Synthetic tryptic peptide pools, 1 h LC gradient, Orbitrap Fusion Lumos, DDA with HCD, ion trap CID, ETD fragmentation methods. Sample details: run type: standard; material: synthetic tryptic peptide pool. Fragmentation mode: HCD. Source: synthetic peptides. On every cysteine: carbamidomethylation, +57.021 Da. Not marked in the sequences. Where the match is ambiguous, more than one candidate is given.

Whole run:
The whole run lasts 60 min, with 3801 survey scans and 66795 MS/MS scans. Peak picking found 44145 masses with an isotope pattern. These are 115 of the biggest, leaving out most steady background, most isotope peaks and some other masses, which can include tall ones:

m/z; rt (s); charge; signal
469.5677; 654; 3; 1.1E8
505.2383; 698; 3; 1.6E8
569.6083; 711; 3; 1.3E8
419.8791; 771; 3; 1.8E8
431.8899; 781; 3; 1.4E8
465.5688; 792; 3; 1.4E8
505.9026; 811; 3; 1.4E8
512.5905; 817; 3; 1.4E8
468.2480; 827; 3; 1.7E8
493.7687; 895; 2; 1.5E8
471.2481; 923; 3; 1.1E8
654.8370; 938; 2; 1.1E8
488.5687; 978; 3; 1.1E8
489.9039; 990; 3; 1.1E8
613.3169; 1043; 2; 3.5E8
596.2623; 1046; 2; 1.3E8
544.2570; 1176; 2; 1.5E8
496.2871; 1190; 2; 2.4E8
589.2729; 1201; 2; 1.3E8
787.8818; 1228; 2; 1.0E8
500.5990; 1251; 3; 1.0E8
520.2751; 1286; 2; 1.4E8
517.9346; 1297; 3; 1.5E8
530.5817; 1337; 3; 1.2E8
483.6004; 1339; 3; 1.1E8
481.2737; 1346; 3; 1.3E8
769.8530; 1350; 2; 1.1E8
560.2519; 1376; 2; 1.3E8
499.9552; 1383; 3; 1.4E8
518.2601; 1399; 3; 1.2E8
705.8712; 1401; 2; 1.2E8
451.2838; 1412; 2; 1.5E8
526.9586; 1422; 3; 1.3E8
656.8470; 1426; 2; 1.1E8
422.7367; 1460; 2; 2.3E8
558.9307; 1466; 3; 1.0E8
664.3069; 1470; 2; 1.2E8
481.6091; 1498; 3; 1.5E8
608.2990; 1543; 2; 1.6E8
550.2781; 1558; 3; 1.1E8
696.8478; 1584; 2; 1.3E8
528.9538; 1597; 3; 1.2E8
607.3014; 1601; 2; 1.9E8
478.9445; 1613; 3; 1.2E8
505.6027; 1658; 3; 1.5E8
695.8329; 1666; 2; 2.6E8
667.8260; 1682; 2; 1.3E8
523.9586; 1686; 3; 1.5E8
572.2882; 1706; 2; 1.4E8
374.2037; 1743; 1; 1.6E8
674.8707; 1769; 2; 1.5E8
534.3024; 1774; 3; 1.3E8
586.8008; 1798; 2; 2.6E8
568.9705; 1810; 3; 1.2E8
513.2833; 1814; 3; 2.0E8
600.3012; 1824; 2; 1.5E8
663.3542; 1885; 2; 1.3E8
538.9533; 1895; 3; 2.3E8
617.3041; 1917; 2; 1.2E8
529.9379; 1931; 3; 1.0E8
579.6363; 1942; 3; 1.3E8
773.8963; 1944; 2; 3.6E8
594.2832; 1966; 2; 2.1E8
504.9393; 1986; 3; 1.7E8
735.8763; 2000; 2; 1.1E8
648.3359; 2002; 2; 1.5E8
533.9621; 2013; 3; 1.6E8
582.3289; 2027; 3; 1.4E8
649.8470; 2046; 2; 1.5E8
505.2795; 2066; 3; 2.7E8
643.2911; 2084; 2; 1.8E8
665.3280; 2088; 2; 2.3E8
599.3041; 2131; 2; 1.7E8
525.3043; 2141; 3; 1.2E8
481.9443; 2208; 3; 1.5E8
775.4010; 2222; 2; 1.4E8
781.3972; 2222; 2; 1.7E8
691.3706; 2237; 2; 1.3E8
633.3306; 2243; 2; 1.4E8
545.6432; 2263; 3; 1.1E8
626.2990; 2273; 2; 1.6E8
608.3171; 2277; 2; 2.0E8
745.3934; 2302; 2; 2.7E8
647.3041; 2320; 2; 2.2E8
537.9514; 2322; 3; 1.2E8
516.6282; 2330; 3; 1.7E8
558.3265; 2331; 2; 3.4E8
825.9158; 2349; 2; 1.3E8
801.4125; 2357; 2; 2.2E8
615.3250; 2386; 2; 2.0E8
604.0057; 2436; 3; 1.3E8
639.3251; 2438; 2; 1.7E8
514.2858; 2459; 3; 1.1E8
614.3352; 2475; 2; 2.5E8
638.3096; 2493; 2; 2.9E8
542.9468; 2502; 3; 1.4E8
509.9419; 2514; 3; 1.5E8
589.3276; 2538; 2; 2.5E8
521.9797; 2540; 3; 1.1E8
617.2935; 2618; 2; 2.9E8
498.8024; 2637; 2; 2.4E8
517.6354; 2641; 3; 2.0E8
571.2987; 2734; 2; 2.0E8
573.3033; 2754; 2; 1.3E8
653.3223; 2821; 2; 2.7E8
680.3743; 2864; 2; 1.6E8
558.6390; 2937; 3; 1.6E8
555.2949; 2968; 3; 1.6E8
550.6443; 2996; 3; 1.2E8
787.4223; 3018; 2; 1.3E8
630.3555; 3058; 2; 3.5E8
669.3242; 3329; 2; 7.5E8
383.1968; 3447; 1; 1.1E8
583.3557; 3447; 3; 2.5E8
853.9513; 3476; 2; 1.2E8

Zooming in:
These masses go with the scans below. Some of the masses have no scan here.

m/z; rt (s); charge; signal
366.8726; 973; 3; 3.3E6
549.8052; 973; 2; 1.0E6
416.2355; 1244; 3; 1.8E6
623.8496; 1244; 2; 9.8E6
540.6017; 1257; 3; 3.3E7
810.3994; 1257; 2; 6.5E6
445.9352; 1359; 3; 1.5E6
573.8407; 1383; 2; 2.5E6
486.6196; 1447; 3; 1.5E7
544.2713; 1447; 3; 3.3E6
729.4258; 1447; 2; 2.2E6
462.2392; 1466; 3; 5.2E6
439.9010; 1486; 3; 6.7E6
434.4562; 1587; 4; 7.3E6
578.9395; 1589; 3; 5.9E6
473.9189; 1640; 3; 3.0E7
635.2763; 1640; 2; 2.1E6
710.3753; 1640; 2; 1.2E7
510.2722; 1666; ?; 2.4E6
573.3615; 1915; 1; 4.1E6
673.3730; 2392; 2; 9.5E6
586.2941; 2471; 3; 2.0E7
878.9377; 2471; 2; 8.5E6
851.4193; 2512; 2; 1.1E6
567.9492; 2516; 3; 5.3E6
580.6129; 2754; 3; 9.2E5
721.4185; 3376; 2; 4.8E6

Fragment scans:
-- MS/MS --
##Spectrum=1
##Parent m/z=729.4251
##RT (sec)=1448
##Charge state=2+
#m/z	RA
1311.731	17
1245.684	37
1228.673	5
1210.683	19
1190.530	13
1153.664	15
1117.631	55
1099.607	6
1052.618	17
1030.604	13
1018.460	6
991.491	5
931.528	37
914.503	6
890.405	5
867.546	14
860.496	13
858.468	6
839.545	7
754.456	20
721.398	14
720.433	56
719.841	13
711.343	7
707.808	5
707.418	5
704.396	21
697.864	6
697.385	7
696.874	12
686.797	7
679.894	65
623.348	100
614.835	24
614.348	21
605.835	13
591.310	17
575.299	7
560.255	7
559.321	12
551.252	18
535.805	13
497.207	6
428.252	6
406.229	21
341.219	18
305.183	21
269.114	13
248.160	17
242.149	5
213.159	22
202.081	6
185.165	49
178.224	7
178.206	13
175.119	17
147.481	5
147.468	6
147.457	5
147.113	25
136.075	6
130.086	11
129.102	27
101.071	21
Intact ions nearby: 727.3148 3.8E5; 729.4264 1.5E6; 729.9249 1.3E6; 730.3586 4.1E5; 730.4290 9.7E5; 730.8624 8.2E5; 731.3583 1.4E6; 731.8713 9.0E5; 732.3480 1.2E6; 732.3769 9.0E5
Marked peaks: 623.35 y12^2; 679.89 y13^2; 1117.63 y11; 185.17 a2; 931.53 y9; 1245.68 y12; 129.10 y1-18; 147.11 y1; 614.84 y12-17^2; 213.16 b2; 101.07 immonium Q; 406.23 y4; 614.35 y12-18^2; 305.18 y3; 704.40 y7; 754.46 b7; 1210.68 b12; 341.22 b3; 591.31 y6; 1052.62 b10; 1311.73 b13; 248.16 y2; 1153.66 b11; 867.55 b8; 860.50 y8; 1030.60 y10; 559.32 y11^2; 130.09 y1-17; 839.55 a8; 428.25 b4; 914.50 y9-17; 1099.61 y11-18; 1228.67 y12-17; 242.15 LQ internal
Hits: {"VLQSVARIGQTGTK": 0.99}

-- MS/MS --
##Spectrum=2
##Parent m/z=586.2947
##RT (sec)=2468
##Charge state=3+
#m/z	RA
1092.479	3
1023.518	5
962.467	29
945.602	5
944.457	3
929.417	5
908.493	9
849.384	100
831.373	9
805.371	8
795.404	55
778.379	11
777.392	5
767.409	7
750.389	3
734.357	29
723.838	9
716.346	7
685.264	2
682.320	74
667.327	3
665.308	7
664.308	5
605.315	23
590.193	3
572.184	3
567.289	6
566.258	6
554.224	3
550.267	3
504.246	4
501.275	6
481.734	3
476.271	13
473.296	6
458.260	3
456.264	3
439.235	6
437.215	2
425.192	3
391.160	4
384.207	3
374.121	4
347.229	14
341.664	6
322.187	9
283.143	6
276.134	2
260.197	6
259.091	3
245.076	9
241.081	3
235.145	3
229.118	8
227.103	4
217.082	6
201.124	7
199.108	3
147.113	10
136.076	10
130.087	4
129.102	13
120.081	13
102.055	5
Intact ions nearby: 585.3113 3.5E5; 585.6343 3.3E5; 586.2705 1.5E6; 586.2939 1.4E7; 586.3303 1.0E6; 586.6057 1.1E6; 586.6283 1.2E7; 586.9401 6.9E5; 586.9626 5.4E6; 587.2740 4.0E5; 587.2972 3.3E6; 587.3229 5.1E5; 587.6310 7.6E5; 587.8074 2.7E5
Marked peaks: 849.38 y7; 682.32 b5; 795.40 b6; 962.47 y8; 734.36 y6; 605.32 y5; 347.23 y3; 120.08 immonium F; 476.27 y4; 129.10 y1-18; 778.38 b6-17; 136.08 immonium Y; 147.11 y1; 831.37 y7-18; 245.08 DE internal; 908.49 b7; 229.12 DL internal; 767.41 a6; 201.12 SL internal; 716.35 y6-18; 341.66 b5^2; 217.08 ES internal; 260.20 y2; 567.29 b4; 439.24 b3; 664.31 b5-18; 777.39 b6-18; 102.06 immonium E; 1023.52 b8; 391.16 FQD internal; 374.12 DEE internal; 504.25 FQDL internal; 130.09 y1-17; 458.26 y4-18; 944.46 y8-18; 554.22 YFQD internal; 481.73 y8^2; 259.09 EE internal; 241.08 EE-18 internal; 425.19 y7^2; 550.27 b4-17; 276.13 FQ internal
Hits: {"KYFQDLLDEEESLK": 0.99}

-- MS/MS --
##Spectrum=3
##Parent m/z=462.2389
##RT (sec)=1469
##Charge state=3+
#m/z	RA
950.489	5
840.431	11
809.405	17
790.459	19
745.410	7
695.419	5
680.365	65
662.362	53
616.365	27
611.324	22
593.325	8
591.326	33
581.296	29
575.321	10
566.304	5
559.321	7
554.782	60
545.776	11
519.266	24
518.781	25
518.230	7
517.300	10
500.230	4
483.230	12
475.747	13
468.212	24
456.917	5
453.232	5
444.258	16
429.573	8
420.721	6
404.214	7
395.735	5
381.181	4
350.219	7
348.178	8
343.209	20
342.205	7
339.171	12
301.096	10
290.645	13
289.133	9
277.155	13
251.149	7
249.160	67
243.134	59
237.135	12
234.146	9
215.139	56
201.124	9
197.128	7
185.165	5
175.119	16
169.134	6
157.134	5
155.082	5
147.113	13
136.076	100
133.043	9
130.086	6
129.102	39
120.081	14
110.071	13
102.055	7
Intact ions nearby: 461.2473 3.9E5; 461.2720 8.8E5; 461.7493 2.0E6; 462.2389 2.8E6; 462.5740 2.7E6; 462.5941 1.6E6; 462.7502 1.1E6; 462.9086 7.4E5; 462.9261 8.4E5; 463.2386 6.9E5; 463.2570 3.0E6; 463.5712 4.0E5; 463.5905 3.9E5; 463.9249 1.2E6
Marked peaks: 136.08 immonium Y; 249.16 a2; 554.78 y10^2; 662.36 y6; 591.33 y5; 519.27 y9^2; 611.32 y11^2; 343.21 y3; 790.46 y7; 175.12 y1; 444.26 y4; 120.08 immonium F; 475.75 y8^2; 277.16 b2; 545.78 y10-18^2; 289.13 CK internal; 133.04 immonium C(cam); 395.74 y7^2; 950.49 y8
Hits: {"YLASCKAFTPAR": 0.99}

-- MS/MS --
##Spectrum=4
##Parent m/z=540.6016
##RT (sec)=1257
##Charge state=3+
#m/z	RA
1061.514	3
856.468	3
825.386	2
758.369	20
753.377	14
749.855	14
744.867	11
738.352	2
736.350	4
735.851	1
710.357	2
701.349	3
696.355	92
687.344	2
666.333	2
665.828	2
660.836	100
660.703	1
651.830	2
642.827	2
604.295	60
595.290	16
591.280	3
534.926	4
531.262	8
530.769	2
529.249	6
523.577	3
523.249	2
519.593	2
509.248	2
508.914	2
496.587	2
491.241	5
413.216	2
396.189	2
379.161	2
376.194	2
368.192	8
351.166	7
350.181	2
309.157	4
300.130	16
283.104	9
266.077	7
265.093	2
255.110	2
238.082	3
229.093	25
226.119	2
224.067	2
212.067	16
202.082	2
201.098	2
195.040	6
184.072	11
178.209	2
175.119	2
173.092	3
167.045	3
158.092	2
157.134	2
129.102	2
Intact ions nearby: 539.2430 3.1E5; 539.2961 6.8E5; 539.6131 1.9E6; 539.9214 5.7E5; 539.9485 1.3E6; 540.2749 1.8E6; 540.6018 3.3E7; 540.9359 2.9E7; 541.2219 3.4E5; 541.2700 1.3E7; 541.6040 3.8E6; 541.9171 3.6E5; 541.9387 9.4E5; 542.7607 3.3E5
Marked peaks: 660.84 y11^2; 696.36 y12^2; 604.30 y10^2; 229.09 b2; 300.13 b3; 595.29 y10-18^2; 212.07 b2-17; 753.38 y13^2; 184.07 NS-18 internal; 744.87 y13-17^2; 283.10 b3-17; 531.26 y9-17^2; 534.93 parent-17^3; 591.28 y5; 1061.51 y9-17; 201.10 a2; 175.12 y1; 651.83 y11-18^2; 825.39 y7; 530.77 y9-18^2; 376.19 y3; 687.34 y12-18^2; 158.09 y1-17; 413.22 b4; 396.19 b4-17; 738.35 y6; 202.08 NS internal
Hits: {"NNAIEPRSFSQNSR": 0.99}

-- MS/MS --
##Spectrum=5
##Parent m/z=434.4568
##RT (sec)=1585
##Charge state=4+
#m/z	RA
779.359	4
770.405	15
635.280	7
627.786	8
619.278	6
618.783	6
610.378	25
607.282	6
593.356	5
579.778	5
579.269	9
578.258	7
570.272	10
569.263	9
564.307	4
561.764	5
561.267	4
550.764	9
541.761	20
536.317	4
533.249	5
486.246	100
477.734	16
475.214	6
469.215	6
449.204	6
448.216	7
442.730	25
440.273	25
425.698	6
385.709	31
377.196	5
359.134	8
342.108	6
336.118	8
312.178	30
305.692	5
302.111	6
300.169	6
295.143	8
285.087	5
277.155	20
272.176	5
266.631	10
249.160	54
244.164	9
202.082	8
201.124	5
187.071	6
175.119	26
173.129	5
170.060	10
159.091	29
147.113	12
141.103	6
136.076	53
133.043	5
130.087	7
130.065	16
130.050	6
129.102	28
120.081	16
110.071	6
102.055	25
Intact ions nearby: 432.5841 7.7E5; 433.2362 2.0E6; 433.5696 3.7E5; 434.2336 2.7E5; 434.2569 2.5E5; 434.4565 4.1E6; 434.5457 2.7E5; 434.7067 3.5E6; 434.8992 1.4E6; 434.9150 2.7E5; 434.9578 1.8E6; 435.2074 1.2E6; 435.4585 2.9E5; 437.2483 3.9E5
Marked peaks: 486.25 y8^2; 249.16 a2; 136.08 immonium Y; 385.71 y6^2; 312.18 y2; 159.09 immonium W; 175.12 y1; 440.27 y3; 102.06 immonium E; 442.73 y7^2; 610.38 y5; 541.76 y9-18^2; 277.16 b2; 477.73 y8-17^2; 770.41 y6; 570.27 y10-18^2; 550.76 y9^2; 579.27 y10^2; 202.08 SN internal; 359.13 WDG internal; 627.79 y11-18^2; 635.28 b5; 578.26 b4; 187.07 GE internal; 110.07 immonium H; 607.28 a5; 300.17 IW internal; 302.11 WD internal; 305.69 y5^2; 593.36 y5-17; 579.78 y10^2 13C; 377.20 y6-17^2; 133.04 immonium C(cam); 272.18 IW-28 internal
Hits: {"YIWDGESNCGIKHR": 0.99}

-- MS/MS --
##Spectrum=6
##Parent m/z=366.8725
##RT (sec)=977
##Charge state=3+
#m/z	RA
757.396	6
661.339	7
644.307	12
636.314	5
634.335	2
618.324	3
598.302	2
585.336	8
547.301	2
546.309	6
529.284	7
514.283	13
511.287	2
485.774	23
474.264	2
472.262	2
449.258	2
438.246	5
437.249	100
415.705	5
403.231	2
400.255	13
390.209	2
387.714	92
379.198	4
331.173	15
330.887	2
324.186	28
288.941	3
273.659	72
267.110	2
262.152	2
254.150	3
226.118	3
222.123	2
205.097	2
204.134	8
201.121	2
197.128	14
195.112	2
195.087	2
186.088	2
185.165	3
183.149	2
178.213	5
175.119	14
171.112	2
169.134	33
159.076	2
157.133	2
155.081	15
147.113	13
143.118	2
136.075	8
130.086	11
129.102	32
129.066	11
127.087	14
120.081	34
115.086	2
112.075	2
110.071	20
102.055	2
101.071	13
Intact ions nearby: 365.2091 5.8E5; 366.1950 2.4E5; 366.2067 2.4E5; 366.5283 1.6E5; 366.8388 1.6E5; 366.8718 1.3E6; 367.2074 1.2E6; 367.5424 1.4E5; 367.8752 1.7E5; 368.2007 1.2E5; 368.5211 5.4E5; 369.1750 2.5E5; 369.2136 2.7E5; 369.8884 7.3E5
Marked peaks: 437.25 y8^2; 387.71 y7^2; 273.66 y5^2; 169.13 PV-28 internal; 324.19 y9^3; 485.77 y9^2; 155.08 GP internal; 331.17 y6^2; 175.12 y1; 127.09 GP-28 internal; 197.13 PV internal; 101.07 a2; 514.28 y10^2; 644.31 y6-17; 129.07 b2; 529.28 y5-17; 661.34 y6; 546.31 y5; 757.40 y7-17; 379.20 y7-17^2; 226.12 b3; 254.15 GPV internal; 472.26 y4-17; 262.15 y2
Hits: {"AGPVLDGARSR": 0.99}

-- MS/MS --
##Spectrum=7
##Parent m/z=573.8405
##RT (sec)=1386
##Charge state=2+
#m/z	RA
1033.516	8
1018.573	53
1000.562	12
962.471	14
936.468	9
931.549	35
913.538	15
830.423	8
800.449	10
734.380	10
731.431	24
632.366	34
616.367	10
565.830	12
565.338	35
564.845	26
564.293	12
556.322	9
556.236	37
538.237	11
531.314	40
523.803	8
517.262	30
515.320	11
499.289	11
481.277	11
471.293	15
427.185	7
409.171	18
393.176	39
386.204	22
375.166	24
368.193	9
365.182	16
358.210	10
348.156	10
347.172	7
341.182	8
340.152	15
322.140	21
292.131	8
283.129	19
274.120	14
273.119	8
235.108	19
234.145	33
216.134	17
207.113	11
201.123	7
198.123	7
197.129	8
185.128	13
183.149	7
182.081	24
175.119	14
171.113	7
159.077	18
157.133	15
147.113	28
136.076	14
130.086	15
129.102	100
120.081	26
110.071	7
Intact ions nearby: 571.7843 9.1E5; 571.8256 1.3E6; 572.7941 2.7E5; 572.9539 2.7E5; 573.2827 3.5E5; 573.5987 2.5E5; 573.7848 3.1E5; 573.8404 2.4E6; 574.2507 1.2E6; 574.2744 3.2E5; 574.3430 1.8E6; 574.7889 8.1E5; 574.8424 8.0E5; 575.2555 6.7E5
Marked peaks: 129.10 y1-18; 1018.57 y10; 531.31 y5; 931.55 y9; 632.37 y6; 234.15 y2; 147.11 y1; 731.43 y7; 216.13 b2; 130.09 y1-17; 913.54 b9; 1000.56 b10; 515.32 b5; 800.45 b8; 616.37 b6; 198.12 b2-18
Hits: {"KSSLVTPSISK": 0.99}

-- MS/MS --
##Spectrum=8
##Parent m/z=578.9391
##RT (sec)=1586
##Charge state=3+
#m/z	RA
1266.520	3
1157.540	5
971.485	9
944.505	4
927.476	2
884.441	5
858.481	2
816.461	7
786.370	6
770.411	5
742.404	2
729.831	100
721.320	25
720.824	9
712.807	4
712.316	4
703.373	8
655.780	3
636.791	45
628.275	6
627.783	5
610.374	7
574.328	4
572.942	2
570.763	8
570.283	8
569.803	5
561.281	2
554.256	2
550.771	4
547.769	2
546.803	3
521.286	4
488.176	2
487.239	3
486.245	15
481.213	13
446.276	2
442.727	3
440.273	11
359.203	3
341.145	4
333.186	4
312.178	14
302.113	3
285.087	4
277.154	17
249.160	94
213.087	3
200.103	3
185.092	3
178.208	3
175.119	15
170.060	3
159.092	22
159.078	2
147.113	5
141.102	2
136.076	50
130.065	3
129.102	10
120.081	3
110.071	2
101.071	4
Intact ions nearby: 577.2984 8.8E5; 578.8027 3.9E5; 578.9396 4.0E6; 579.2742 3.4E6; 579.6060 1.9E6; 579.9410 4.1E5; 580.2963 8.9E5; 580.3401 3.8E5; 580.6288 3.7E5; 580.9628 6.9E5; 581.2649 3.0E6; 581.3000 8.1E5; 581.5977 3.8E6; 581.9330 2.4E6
The same neutral mass as scan 5, in a different charge state and at about the same time. Recurring here: scan 5's y1, y2, y3, y5, y6, y7^2, y8^2 and y9^2.
Marked peaks: 729.83 y12^2; 249.16 a2; 136.08 immonium Y; 636.79 y11^2; 721.32 y12-17^2; 159.09 immonium W; 277.15 b2; 175.12 y1; 486.25 y8^2; 312.18 y2; 440.27 y3; 971.49 y8; 720.82 y12-18^2; 570.76 y10-17^2; 610.37 y5; 786.37 y13^2; 628.28 y11-17^2; 770.41 y6; 1157.54 y10; 884.44 y7; 627.78 y11-18^2; 712.81 b12^2 13C; 712.32 b12^2; 550.77 y9^2; 302.11 WD internal; 442.73 y7^2; 110.07 immonium H; 572.94 parent-18^3; 488.18 WDGE internal
Hits: {"YIWDGESNCGIKHR": 0.99}

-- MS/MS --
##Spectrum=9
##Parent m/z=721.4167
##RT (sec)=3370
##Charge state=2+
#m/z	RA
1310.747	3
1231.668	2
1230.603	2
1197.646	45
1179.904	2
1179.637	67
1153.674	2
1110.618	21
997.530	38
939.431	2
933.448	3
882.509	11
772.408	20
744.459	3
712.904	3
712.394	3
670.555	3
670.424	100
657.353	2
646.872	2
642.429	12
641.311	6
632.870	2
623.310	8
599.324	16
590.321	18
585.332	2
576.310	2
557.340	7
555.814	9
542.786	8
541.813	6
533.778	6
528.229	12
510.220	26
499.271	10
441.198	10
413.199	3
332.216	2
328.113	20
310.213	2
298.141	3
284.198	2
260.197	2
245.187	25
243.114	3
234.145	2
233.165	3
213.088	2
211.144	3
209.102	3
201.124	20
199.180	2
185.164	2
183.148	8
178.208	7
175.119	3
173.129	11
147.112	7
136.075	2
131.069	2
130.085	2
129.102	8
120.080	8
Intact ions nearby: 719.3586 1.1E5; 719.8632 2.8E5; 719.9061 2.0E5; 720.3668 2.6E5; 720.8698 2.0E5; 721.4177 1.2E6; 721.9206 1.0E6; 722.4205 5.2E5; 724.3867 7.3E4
Marked peaks: 670.42 b6; 1179.64 b11-18; 1197.65 b11; 997.53 b9; 245.19 y2; 1110.62 b10; 328.11 PDD internal; 772.41 y7; 201.12 SL internal; 590.32 b11-18^2; 599.32 b11^2; 642.43 a6; 528.23 PDDLS internal; 173.13 SL-28 internal; 882.51 b8; 441.20 IPDD internal; 499.27 b9^2; 555.81 b10^2; 183.15 IP-28 internal; 557.34 b5; 641.31 PDDLSL internal; 211.14 IP internal; 712.90 parent-17^2; 1310.75 b12; 332.22 y3; 657.35 y6-18; 646.87 b12-18^2; 213.09 PD internal
Hits: {"SSLRLIPDDLSLL": 0.99}

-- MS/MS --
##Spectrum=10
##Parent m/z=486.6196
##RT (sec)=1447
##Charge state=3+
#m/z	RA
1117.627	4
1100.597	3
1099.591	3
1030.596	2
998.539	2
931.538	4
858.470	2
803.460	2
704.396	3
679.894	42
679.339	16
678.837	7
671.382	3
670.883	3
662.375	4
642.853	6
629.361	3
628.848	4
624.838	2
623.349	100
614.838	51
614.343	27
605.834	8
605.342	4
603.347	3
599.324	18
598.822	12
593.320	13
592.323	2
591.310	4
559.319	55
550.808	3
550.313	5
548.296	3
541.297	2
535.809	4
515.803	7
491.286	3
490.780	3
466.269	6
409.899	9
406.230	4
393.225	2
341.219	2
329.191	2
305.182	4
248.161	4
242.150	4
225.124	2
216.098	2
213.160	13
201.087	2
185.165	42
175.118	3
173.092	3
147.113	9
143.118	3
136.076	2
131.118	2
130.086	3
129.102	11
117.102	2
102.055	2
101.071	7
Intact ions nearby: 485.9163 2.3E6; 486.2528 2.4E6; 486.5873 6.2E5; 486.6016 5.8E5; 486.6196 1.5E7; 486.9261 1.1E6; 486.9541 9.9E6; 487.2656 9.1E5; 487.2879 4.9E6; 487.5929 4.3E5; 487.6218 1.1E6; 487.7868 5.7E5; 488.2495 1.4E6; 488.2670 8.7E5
The same neutral mass as scan 1, in a different charge state and at about the same time. The peaks in common include that scan's y6, y7, y9, y10, y11, y11^2, y12^2 and y13^2.
Marked peaks: 623.35 y12^2; 559.32 y11^2; 614.84 y12-17^2; 185.17 a2; 679.89 y13^2; 614.34 y12-18^2; 213.16 b2; 129.10 y1-18; 147.11 y1; 101.07 immonium Q; 515.80 y10^2; 466.27 y9^2; 550.31 y11-18^2; 1117.63 y11; 931.54 y9; 591.31 y6; 305.18 y3; 406.23 y4; 242.15 LQ internal; 248.16 y2; 130.09 y1-17; 671.38 y13-17^2; 704.40 y7; 550.81 y11-17^2; 1100.60 y11-17; 670.88 y13-18^2; 1030.60 y10; 341.22 b3; 216.10 QS internal; 592.32 y6 13C
Hits: {"VLQSVARIGQTGTK": 0.99}

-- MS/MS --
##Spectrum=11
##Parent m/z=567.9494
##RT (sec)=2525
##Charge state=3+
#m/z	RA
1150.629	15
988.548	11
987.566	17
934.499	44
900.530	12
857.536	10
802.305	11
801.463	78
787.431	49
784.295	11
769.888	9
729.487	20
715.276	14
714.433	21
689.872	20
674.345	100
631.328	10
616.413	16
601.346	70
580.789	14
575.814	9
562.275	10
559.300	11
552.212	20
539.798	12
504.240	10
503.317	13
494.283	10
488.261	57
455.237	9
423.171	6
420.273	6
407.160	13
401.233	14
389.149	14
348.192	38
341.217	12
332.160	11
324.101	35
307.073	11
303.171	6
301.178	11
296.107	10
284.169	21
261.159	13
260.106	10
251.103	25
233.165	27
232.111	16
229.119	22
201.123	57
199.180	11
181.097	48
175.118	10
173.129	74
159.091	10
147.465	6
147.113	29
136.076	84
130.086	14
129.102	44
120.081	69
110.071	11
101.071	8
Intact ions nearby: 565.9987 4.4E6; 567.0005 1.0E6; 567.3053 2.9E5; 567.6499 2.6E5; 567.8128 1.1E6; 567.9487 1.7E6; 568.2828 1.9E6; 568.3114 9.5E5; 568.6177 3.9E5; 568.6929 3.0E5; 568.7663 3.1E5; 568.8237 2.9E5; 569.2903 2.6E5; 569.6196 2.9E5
Marked peaks: 136.08 immonium Y; 801.46 y7; 173.13 SI-28 internal; 601.35 y5; 120.08 immonium F; 201.12 SI internal; 488.26 y4; 129.10 y1-18; 324.10 b2; 147.11 y1; 251.10 YS internal; 229.12 VE internal; 714.43 y6; 284.17 y2; 552.21 b4; 689.87 y12^2; 987.57 y9; 232.11 CV-28 internal; 1150.63 y10; 130.09 y1-17; 715.28 b5; 389.15 CVE internal; 401.23 y7^2; 900.53 y8; 784.30 b6-18; 301.18 y5^2; 802.31 b6; 110.07 immonium H; 260.11 CV internal; 296.11 a2; 562.28 parent-17^3; 631.33 y11-18^2; 494.28 y9^2; 455.24 IGFH internal; 769.89 y13^2; 575.81 y10^2; 423.17 b3
Hits: {"YCVEYSVSIIGFHK": 0.99}

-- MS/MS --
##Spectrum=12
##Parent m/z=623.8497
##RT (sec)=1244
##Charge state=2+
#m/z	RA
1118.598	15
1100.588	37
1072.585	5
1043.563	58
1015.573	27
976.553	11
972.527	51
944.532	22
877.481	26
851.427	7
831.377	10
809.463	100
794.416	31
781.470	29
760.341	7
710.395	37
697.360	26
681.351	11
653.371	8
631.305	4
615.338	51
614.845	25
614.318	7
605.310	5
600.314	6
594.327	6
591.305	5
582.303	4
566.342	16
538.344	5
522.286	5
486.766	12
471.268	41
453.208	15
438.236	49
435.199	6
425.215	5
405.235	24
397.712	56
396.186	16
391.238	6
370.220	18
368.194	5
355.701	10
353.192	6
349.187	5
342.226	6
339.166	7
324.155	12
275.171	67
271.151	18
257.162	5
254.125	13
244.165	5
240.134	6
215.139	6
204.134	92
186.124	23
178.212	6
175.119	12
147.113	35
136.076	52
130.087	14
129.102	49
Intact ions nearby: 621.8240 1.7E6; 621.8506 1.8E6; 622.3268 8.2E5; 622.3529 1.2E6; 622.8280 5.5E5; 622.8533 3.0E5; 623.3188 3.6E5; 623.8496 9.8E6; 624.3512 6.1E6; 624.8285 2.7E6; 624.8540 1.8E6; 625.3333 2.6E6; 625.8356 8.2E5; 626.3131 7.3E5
Marked peaks: 809.46 b8; 204.13 y2; 275.17 y3; 1043.56 b10; 136.08 immonium Y; 615.34 parent-17^2; 972.53 b9; 438.24 y4; 129.10 y1-18; 1100.59 b11; 710.40 b7; 147.11 y1; 781.47 a8; 1015.57 a10; 877.48 y9; 614.85 parent-18^2; 405.24 b8^2; 186.12 y2-18; 944.53 a9; 370.22 b3; 271.15 b2; 566.34 b5; 130.09 y1-17; 254.13 b2-17; 486.77 b9^2; 976.55 y10; 681.35 y7; 355.70 b7^2; 653.37 b6; 353.19 b3-17; 342.23 a3; 594.33 y6; 522.29 b10^2; 257.16 y3-18; 538.34 a5; 1072.59 a11
Hits: {"NRVPVSGVYAGK": 0.99}

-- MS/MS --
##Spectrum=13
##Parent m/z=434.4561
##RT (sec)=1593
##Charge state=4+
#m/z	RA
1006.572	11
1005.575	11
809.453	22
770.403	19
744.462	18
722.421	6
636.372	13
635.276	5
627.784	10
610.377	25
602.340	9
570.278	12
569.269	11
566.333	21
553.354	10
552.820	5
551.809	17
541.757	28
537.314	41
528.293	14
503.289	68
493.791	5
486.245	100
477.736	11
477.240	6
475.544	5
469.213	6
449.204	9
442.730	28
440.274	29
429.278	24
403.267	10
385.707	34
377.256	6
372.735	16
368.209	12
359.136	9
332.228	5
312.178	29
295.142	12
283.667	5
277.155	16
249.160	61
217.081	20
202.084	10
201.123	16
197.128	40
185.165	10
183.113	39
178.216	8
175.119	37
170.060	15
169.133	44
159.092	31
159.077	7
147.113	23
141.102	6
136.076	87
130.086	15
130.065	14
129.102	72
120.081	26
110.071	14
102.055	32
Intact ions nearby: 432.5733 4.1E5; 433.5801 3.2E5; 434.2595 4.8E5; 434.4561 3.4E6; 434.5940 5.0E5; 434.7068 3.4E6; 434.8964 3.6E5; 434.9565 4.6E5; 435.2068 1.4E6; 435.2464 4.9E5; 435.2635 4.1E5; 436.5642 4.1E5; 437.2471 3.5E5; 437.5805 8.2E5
Same neutral mass as scan 8, at another charge and at about the same time. The peaks in common include scan 8's b2, y1, y2, y3, y5, y6, y7^2 and y8^2.
Marked peaks: 486.25 y8^2; 136.08 immonium Y; 249.16 a2; 175.12 y1; 385.71 y6^2; 102.06 immonium E; 159.09 immonium W; 312.18 y2; 440.27 y3; 541.76 y9-18^2; 442.73 y7^2; 610.38 y5; 217.08 ES internal; 770.40 y6; 277.16 b2; 110.07 immonium H; 570.28 y10-18^2; 477.74 y8-17^2; 553.35 y4; 202.08 SN internal; 627.78 y11-18^2; 359.14 WDG internal; 477.24 y8-18^2; 635.28 b5
Hits: {"YIWDGESNCGIKHR": 0.99}

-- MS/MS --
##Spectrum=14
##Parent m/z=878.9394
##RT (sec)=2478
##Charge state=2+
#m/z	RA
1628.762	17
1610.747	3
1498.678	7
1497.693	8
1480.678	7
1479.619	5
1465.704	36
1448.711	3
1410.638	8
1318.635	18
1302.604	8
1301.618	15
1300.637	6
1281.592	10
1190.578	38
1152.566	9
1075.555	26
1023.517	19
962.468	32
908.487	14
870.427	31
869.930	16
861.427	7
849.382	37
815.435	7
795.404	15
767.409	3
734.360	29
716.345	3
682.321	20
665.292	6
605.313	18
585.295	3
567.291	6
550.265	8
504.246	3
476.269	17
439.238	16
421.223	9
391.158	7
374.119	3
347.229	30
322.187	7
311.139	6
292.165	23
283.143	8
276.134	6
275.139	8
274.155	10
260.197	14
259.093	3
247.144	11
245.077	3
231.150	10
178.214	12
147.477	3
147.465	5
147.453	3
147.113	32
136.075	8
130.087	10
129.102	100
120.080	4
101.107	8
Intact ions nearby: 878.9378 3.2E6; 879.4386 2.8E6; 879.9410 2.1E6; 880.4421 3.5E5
The same neutral mass as scan 2, at another charge and at about the same time. Shared peaks include scan 2's y1, y2, y3, y4, y5, y6, y7 and y8.
Marked peaks: 129.10 y1-18; 1190.58 y10; 849.38 y7; 1465.70 y12; 147.11 y1; 962.47 y8; 870.43 parent-17^2; 347.23 y3; 734.36 y6; 1075.56 y9; 292.17 b2; 682.32 b5; 1023.52 b8; 1318.64 y11; 605.31 y5; 1628.76 y13; 476.27 y4; 869.93 parent-18^2; 439.24 b3; 1301.62 y11-17; 795.40 b6; 908.49 b7; 260.20 y2; 130.09 y1-17; 1281.59 b10; 274.16 b2-18; 421.22 b3-18; 1152.57 b9; 136.08 immonium Y; 275.14 b2-17; 550.27 b4-17; 1410.64 b11; 1497.69 b12; 283.14 YF-28 internal; 101.11 a1; 1302.60 y11-17 13C; 391.16 FQD internal; 1498.68 b12 13C; 276.13 FQ internal; 665.29 b5-17; 311.14 YF internal; 1300.64 y11-18; 567.29 b4; 120.08 immonium F; 716.35 y6-18; 767.41 a6; 504.25 FQDL internal; 245.08 DE internal; 1610.75 b13; 259.09 EE internal; 374.12 DEE internal
Hits: {"KYFQDLLDEEESLK": 0.99}

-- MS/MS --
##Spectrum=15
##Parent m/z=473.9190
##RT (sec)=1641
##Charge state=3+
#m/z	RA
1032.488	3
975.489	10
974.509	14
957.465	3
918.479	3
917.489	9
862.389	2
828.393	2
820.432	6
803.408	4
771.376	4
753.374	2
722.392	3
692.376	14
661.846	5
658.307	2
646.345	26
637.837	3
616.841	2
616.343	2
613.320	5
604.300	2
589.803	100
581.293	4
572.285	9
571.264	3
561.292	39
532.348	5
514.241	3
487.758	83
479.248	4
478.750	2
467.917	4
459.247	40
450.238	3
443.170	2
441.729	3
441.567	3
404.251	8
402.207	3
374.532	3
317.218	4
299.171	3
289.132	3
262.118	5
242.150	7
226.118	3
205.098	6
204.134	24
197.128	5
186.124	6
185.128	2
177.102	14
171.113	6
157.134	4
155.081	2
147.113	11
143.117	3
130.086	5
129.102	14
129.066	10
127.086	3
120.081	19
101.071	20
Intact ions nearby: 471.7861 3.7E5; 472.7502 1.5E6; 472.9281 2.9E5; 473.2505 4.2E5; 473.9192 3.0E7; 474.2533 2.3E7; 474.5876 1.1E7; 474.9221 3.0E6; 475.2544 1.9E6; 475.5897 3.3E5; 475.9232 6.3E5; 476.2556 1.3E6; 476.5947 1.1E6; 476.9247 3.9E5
Marked peaks: 589.80 y11^2; 487.76 y9^2; 459.25 y8^2; 561.29 y10^2; 646.35 y12^2; 204.13 y2; 101.07 a2; 120.08 immonium F; 692.38 y6; 177.10 GF-28 internal; 129.10 y1-18; 974.51 y9; 147.11 y1; 129.07 b2; 917.49 y8; 404.25 y4; 242.15 b3; 205.10 GF internal; 820.43 y7; 171.11 LG internal; 186.12 y2-18; 130.09 y1-17; 262.12 GFG internal; 532.35 y5; 157.13 AL-28 internal; 467.92 parent-18^3; 479.25 y9-17^2; 803.41 y7-17; 317.22 y3; 581.29 y11-17^2; 918.48 y8 13C; 450.24 y8-18^2; 289.13 CK internal; 299.17 b4; 402.21 y7-17^2; 226.12 PQ internal; 127.09 GP-28 internal; 143.12 LG-28 internal; 637.84 y12-17^2; 514.24 PQCK internal; 185.13 AL internal; 478.75 y9-18^2; 443.17 GPQC internal; 155.08 GP internal
Hits: {"GALGFGPQCKSIGK": 0.99}

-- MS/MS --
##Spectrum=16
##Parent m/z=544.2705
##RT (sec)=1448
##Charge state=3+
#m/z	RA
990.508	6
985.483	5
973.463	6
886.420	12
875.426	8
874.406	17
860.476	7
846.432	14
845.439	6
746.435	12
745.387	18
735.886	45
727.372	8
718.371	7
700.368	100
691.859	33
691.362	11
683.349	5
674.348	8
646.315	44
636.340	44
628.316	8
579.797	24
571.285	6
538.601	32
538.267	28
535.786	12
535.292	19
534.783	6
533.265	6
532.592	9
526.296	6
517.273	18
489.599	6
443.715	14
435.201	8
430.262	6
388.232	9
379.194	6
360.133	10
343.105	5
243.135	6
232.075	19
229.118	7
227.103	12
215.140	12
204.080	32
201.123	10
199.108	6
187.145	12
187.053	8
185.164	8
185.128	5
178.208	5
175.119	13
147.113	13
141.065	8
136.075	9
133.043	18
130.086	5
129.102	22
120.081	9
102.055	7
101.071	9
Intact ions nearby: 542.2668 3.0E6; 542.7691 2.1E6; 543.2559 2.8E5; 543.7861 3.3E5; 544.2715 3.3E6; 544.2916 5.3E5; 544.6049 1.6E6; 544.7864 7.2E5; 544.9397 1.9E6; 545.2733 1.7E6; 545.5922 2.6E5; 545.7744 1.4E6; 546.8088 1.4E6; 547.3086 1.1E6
Marked peaks: 700.37 y11^2; 735.89 y12^2; 646.32 y5; 636.34 y10^2; 691.86 y11-17^2; 538.60 parent-17^3; 204.08 a2; 538.27 parent-18^3; 579.80 y9^2; 232.08 b2; 133.04 a1; 517.27 y4; 745.39 y6; 443.72 b7^2; 175.12 y1; 886.42 b7; 691.36 y11-18^2; 360.13 b3; 201.12 EV-28 internal; 388.23 y3; 101.07 immonium Q; 435.20 b7-17^2; 727.37 y6-18; 229.12 EV internal; 102.06 immonium E; 571.29 y9-17^2; 379.19 b6^2; 985.48 b8; 343.11 b3-17
Hits: {"CAQLRQEVEENVR": 0.99}

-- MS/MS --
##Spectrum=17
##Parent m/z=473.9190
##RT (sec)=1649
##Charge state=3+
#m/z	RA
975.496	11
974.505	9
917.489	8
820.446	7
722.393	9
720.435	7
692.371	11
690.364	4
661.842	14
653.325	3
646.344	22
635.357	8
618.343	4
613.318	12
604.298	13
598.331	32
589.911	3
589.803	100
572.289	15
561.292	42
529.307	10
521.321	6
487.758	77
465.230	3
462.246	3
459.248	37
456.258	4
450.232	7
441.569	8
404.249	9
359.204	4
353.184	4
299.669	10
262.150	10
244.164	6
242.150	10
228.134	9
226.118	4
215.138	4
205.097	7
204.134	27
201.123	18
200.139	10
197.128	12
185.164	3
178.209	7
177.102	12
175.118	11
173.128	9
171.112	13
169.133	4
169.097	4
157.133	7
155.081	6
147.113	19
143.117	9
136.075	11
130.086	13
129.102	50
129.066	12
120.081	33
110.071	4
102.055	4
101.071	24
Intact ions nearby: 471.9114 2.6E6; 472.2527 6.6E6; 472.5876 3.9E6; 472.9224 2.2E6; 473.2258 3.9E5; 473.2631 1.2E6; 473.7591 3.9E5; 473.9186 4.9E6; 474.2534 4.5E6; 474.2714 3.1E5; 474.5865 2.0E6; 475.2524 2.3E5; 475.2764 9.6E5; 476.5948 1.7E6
The same precursor as scan 15 and at about the same time. The peaks in common include scan 15's y6, y8, y8^2, y9, y9^2, y10^2, y11^2 and y12^2.
Marked peaks: 589.80 y11^2; 487.76 y9^2; 129.10 y1-18; 561.29 y10^2; 459.25 y8^2; 120.08 immonium F; 204.13 y2; 101.07 a2; 646.34 y12^2; 147.11 y1; 201.12 SI internal; 171.11 LG internal; 130.09 y1-17; 129.07 b2; 177.10 GF-28 internal; 975.50 y9 13C; 692.37 y6; 242.15 b3; 143.12 LG-28 internal; 173.13 SI-28 internal; 974.51 y9; 404.25 y4; 917.49 y8; 205.10 GF internal; 155.08 GP internal; 226.12 PQ internal
Hits: {"GALGFGPQCKSIGK": 0.99}

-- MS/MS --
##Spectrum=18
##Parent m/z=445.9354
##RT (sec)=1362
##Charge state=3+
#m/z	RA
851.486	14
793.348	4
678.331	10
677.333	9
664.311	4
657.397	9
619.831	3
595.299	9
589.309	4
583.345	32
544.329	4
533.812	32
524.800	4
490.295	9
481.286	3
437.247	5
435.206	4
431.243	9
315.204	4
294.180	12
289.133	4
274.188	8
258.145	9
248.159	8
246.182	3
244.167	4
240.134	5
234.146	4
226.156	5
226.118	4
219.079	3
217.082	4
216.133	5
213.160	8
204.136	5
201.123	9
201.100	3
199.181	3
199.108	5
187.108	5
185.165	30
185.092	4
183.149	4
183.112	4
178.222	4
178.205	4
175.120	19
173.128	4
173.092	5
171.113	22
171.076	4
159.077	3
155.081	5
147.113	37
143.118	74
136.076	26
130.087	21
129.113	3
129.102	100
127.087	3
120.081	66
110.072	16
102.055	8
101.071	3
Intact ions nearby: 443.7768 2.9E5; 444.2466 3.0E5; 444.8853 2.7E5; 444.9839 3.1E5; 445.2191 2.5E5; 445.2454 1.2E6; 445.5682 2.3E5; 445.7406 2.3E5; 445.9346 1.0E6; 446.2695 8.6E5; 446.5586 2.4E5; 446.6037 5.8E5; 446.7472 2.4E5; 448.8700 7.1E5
Marked peaks: 129.10 y1-18; 143.12 a2; 120.08 immonium F; 147.11 y1; 533.81 y9^2; 583.35 y10^2; 185.17 IV-28 internal; 171.11 b2; 130.09 y1-17; 110.07 immonium H; 851.49 y7; 294.18 y2; 490.30 y8^2; 431.24 y3; 213.16 IV internal; 187.11 VS internal; 216.13 SK internal; 544.33 y4; 524.80 y9-18^2; 315.20 VSK internal
Hits: {"GIVSKGHIIHFK": 0.99}

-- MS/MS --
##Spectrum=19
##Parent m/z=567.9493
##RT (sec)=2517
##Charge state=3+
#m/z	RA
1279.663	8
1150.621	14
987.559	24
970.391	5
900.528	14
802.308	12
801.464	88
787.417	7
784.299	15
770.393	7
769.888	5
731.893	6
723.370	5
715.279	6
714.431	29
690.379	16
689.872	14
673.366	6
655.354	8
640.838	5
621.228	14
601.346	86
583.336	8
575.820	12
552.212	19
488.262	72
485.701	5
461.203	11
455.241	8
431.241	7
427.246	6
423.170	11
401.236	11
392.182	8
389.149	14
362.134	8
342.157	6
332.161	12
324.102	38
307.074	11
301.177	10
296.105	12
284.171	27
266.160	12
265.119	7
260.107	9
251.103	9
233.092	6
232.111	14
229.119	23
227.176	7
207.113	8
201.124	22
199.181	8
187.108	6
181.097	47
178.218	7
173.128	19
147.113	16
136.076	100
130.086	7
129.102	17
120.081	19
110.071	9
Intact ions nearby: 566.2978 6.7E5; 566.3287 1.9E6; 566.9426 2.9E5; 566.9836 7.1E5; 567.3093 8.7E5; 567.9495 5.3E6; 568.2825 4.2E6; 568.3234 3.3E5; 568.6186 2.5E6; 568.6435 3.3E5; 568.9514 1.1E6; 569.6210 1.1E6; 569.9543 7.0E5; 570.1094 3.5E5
Same precursor as scan 11 and at about the same time. The peaks in common include that scan's y7, y7^2, y8, y9, y10, y10^2, y12^2 and y13^2.
Marked peaks: 136.08 immonium Y; 801.46 y7; 601.35 y5; 488.26 y4; 324.10 b2; 714.43 y6; 284.17 y2; 987.56 y9; 229.12 VE internal; 201.12 SI internal; 552.21 b4; 120.08 immonium F; 173.13 SI-28 internal; 129.10 y1-18; 147.11 y1; 690.38 y12^2 13C; 784.30 b6-18; 900.53 y8; 389.15 CVE internal; 232.11 CV-28 internal; 1150.62 y10; 689.87 y12^2; 266.16 y2-18; 296.11 a2; 575.82 y10^2; 802.31 b6; 401.24 y7^2; 423.17 b3; 301.18 y5^2; 110.07 immonium H; 251.10 YS internal; 260.11 CV internal; 455.24 IGFH internal; 199.18 II-28 internal; 392.18 VEY internal; 1279.66 y11; 431.24 y3; 770.39 y13^2 13C; 130.09 y1-17; 227.18 II internal; 715.28 b5; 342.16 GFH internal; 233.09 YS-18 internal; 187.11 SV internal; 970.39 b8-18; 769.89 y13^2
Hits: {"YCVEYSVSIIGFHK": 0.99}

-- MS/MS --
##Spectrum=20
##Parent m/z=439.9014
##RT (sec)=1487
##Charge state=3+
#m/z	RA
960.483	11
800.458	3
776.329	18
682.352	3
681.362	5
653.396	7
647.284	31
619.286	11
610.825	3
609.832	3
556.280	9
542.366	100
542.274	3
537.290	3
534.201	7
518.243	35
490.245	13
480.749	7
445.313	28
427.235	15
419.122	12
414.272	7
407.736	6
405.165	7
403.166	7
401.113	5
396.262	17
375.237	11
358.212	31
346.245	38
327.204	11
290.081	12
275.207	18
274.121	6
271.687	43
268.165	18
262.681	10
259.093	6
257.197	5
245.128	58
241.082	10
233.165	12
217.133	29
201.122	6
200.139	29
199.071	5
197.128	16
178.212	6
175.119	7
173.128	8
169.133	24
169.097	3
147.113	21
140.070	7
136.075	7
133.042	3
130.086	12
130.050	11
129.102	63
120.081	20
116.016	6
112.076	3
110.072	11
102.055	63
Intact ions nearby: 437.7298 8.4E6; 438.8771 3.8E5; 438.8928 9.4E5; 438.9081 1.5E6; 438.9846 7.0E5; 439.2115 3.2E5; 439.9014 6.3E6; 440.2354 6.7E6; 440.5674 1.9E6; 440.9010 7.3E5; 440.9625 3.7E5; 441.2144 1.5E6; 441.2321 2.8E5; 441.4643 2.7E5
Marked peaks: 542.37 y5; 129.10 y1-18; 102.06 immonium E; 245.13 b2; 271.69 y5^2; 346.25 y3; 518.24 b4; 358.21 b3; 647.28 b5; 200.14 AK internal; 217.13 a2; 445.31 y4; 169.13 PV-28 internal; 147.11 y1; 120.08 immonium F; 268.17 PVA internal; 776.33 b6; 275.21 y2; 396.26 PVAK internal; 197.13 PV internal; 490.25 a4; 130.09 y1-17; 290.08 CE internal; 419.12 CEE internal; 960.48 y8; 327.20 y6-18^2; 619.29 a5; 241.08 EE-18 internal; 653.40 y6-18; 403.17 ICE internal; 480.75 y8^2; 259.09 EE internal; 274.12 IC internal; 257.20 y2-18; 401.11 CEE-18 internal; 133.04 immonium C(cam); 800.46 y7; 610.83 y10^2; 537.29 y9^2
Hits: {"PFICEEPVAKK": 0.99}

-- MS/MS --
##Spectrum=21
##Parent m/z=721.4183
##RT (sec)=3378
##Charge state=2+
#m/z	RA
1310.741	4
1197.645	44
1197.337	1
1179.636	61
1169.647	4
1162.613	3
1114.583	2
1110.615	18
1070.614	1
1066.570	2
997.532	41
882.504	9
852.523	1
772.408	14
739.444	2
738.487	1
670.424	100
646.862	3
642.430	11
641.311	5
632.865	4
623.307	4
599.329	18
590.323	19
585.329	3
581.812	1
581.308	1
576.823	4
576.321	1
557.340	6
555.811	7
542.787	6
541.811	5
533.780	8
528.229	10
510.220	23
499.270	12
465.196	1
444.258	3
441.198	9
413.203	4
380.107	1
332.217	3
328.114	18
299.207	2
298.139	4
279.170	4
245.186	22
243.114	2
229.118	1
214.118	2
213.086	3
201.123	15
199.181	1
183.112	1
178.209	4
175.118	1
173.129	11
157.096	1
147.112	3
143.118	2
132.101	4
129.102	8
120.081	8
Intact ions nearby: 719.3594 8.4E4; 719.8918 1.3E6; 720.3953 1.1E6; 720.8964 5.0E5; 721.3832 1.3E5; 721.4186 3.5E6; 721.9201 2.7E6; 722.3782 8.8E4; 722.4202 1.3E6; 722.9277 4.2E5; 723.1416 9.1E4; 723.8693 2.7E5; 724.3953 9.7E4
Same precursor as scan 9 and at about the same time. Recurring here: scan 9's b10, b10^2, b11, b11^2, b12, y2, y3 and y7.
Marked peaks: 670.42 b6; 1179.64 b11-18; 1197.65 b11; 997.53 b9; 245.19 y2; 590.32 b11-18^2; 599.33 b11^2; 1110.62 b10; 328.11 PDD internal; 201.12 SL internal; 772.41 y7; 499.27 b9^2; 642.43 a6; 173.13 SL-28 internal; 528.23 PDDLS internal; 441.20 IPDD internal; 882.50 b8; 555.81 b10^2; 557.34 b5; 641.31 PDDLSL internal; 132.10 y1; 1310.74 b12; 1169.65 a11; 213.09 PD internal; 332.22 y3; 646.86 b12-18^2; 444.26 b4; 183.11 SL-18 internal; 229.12 DL internal
Hits: {"SSLRLIPDDLSLL": 0.99}

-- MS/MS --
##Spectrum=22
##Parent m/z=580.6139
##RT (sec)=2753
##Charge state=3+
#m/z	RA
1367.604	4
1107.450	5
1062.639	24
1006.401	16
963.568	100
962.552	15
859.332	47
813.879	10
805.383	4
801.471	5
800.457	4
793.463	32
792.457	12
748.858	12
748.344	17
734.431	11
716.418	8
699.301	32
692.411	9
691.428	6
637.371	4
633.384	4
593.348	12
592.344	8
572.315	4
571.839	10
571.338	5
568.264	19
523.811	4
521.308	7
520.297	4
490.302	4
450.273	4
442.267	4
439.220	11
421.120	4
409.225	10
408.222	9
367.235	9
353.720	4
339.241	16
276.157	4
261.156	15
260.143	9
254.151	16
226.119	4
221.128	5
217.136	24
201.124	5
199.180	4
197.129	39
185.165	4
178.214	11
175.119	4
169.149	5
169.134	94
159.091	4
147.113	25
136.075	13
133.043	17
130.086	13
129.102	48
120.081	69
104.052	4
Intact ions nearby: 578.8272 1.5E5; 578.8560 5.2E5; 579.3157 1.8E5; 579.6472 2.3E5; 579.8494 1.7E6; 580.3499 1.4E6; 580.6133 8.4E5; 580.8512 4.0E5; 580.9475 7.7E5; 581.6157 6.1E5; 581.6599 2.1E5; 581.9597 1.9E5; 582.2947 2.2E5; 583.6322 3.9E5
Marked peaks: 120.08 immonium F; 129.10 y1-18; 859.33 y6; 699.30 y5; 147.11 y1; 217.14 a2; 568.26 y4; 748.34 y11^2; 133.04 immonium C(cam); 1006.40 y7; 136.08 immonium Y; 130.09 y1-17; 748.86 y11^2 13C; 734.43 b6; 439.22 y3; 813.88 y12^2; 716.42 b6-18; 1107.45 y8; 490.30 KFLT internal; 276.16 y2; 1367.60 y10; 520.30 b4; 633.38 b5; 104.05 immonium M; 421.12 CME internal
Hits: {"LMKFLTFCMEYEK": 0.99}

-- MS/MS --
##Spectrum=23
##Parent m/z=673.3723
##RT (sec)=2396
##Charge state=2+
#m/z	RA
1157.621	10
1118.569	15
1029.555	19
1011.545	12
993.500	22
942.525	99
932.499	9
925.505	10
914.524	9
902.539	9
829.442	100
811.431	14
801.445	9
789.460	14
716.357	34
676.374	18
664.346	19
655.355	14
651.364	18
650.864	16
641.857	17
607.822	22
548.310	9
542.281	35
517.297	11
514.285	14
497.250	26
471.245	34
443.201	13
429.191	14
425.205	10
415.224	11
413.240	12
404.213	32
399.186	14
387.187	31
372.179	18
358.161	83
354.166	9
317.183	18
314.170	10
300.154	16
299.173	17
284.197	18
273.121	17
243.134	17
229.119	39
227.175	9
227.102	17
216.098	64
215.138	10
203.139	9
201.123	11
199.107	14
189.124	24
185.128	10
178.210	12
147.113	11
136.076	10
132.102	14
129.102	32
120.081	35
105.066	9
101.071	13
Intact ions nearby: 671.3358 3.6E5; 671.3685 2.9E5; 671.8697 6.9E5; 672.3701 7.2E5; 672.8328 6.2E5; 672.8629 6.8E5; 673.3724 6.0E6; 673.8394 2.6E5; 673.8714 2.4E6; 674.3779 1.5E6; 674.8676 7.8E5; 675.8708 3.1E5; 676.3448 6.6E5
Marked peaks: 829.44 b8; 942.53 b9; 716.36 b7; 404.21 y4; 387.19 y4-17; 189.12 y2; 607.82 b12^2; 1029.56 b10; 317.18 y3; 273.12 SQG internal; 299.17 y3-18; 300.15 y3-17; 199.11 b2-17; 811.43 b8-18; 132.10 y1; 101.07 immonium Q; 1011.55 b10-18; 415.22 b8^2; 517.30 y5; 1157.62 b11; 925.51 b9-17; 914.52 a9; 801.45 a8
Hits: {"KSNEGSLLISQGL": 0.99}

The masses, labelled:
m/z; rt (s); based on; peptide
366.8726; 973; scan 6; AGPVLDGARSR
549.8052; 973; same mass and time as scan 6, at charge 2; AGPVLDGARSR
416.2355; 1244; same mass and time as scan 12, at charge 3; NRVPVSGVYAGK
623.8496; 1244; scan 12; NRVPVSGVYAGK
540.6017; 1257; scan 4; NNAIEPRSFSQNSR
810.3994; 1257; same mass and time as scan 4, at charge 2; NNAIEPRSFSQNSR
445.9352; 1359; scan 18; GIVSKGHIIHFK
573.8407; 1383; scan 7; KSSLVTPSISK
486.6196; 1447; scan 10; VLQSVARIGQTGTK
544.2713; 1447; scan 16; CAQLRQEVEENVR
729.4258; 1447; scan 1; VLQSVARIGQTGTK
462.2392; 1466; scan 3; YLASCKAFTPAR
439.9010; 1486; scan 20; PFICEEPVAKK
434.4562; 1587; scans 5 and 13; YIWDGESNCGIKHR
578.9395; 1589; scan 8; YIWDGESNCGIKHR
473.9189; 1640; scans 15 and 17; GALGFGPQCKSIGK
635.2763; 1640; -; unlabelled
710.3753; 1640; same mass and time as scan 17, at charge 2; GALGFGPQCKSIGK
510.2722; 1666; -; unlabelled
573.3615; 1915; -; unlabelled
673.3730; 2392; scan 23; KSNEGSLLISQGL
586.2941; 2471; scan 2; KYFQDLLDEEESLK
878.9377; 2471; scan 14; KYFQDLLDEEESLK
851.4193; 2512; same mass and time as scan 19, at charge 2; YCVEYSVSIIGFHK
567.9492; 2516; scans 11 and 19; YCVEYSVSIIGFHK
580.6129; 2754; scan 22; LMKFLTFCMEYEK
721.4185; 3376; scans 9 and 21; SSLRLIPDDLSLL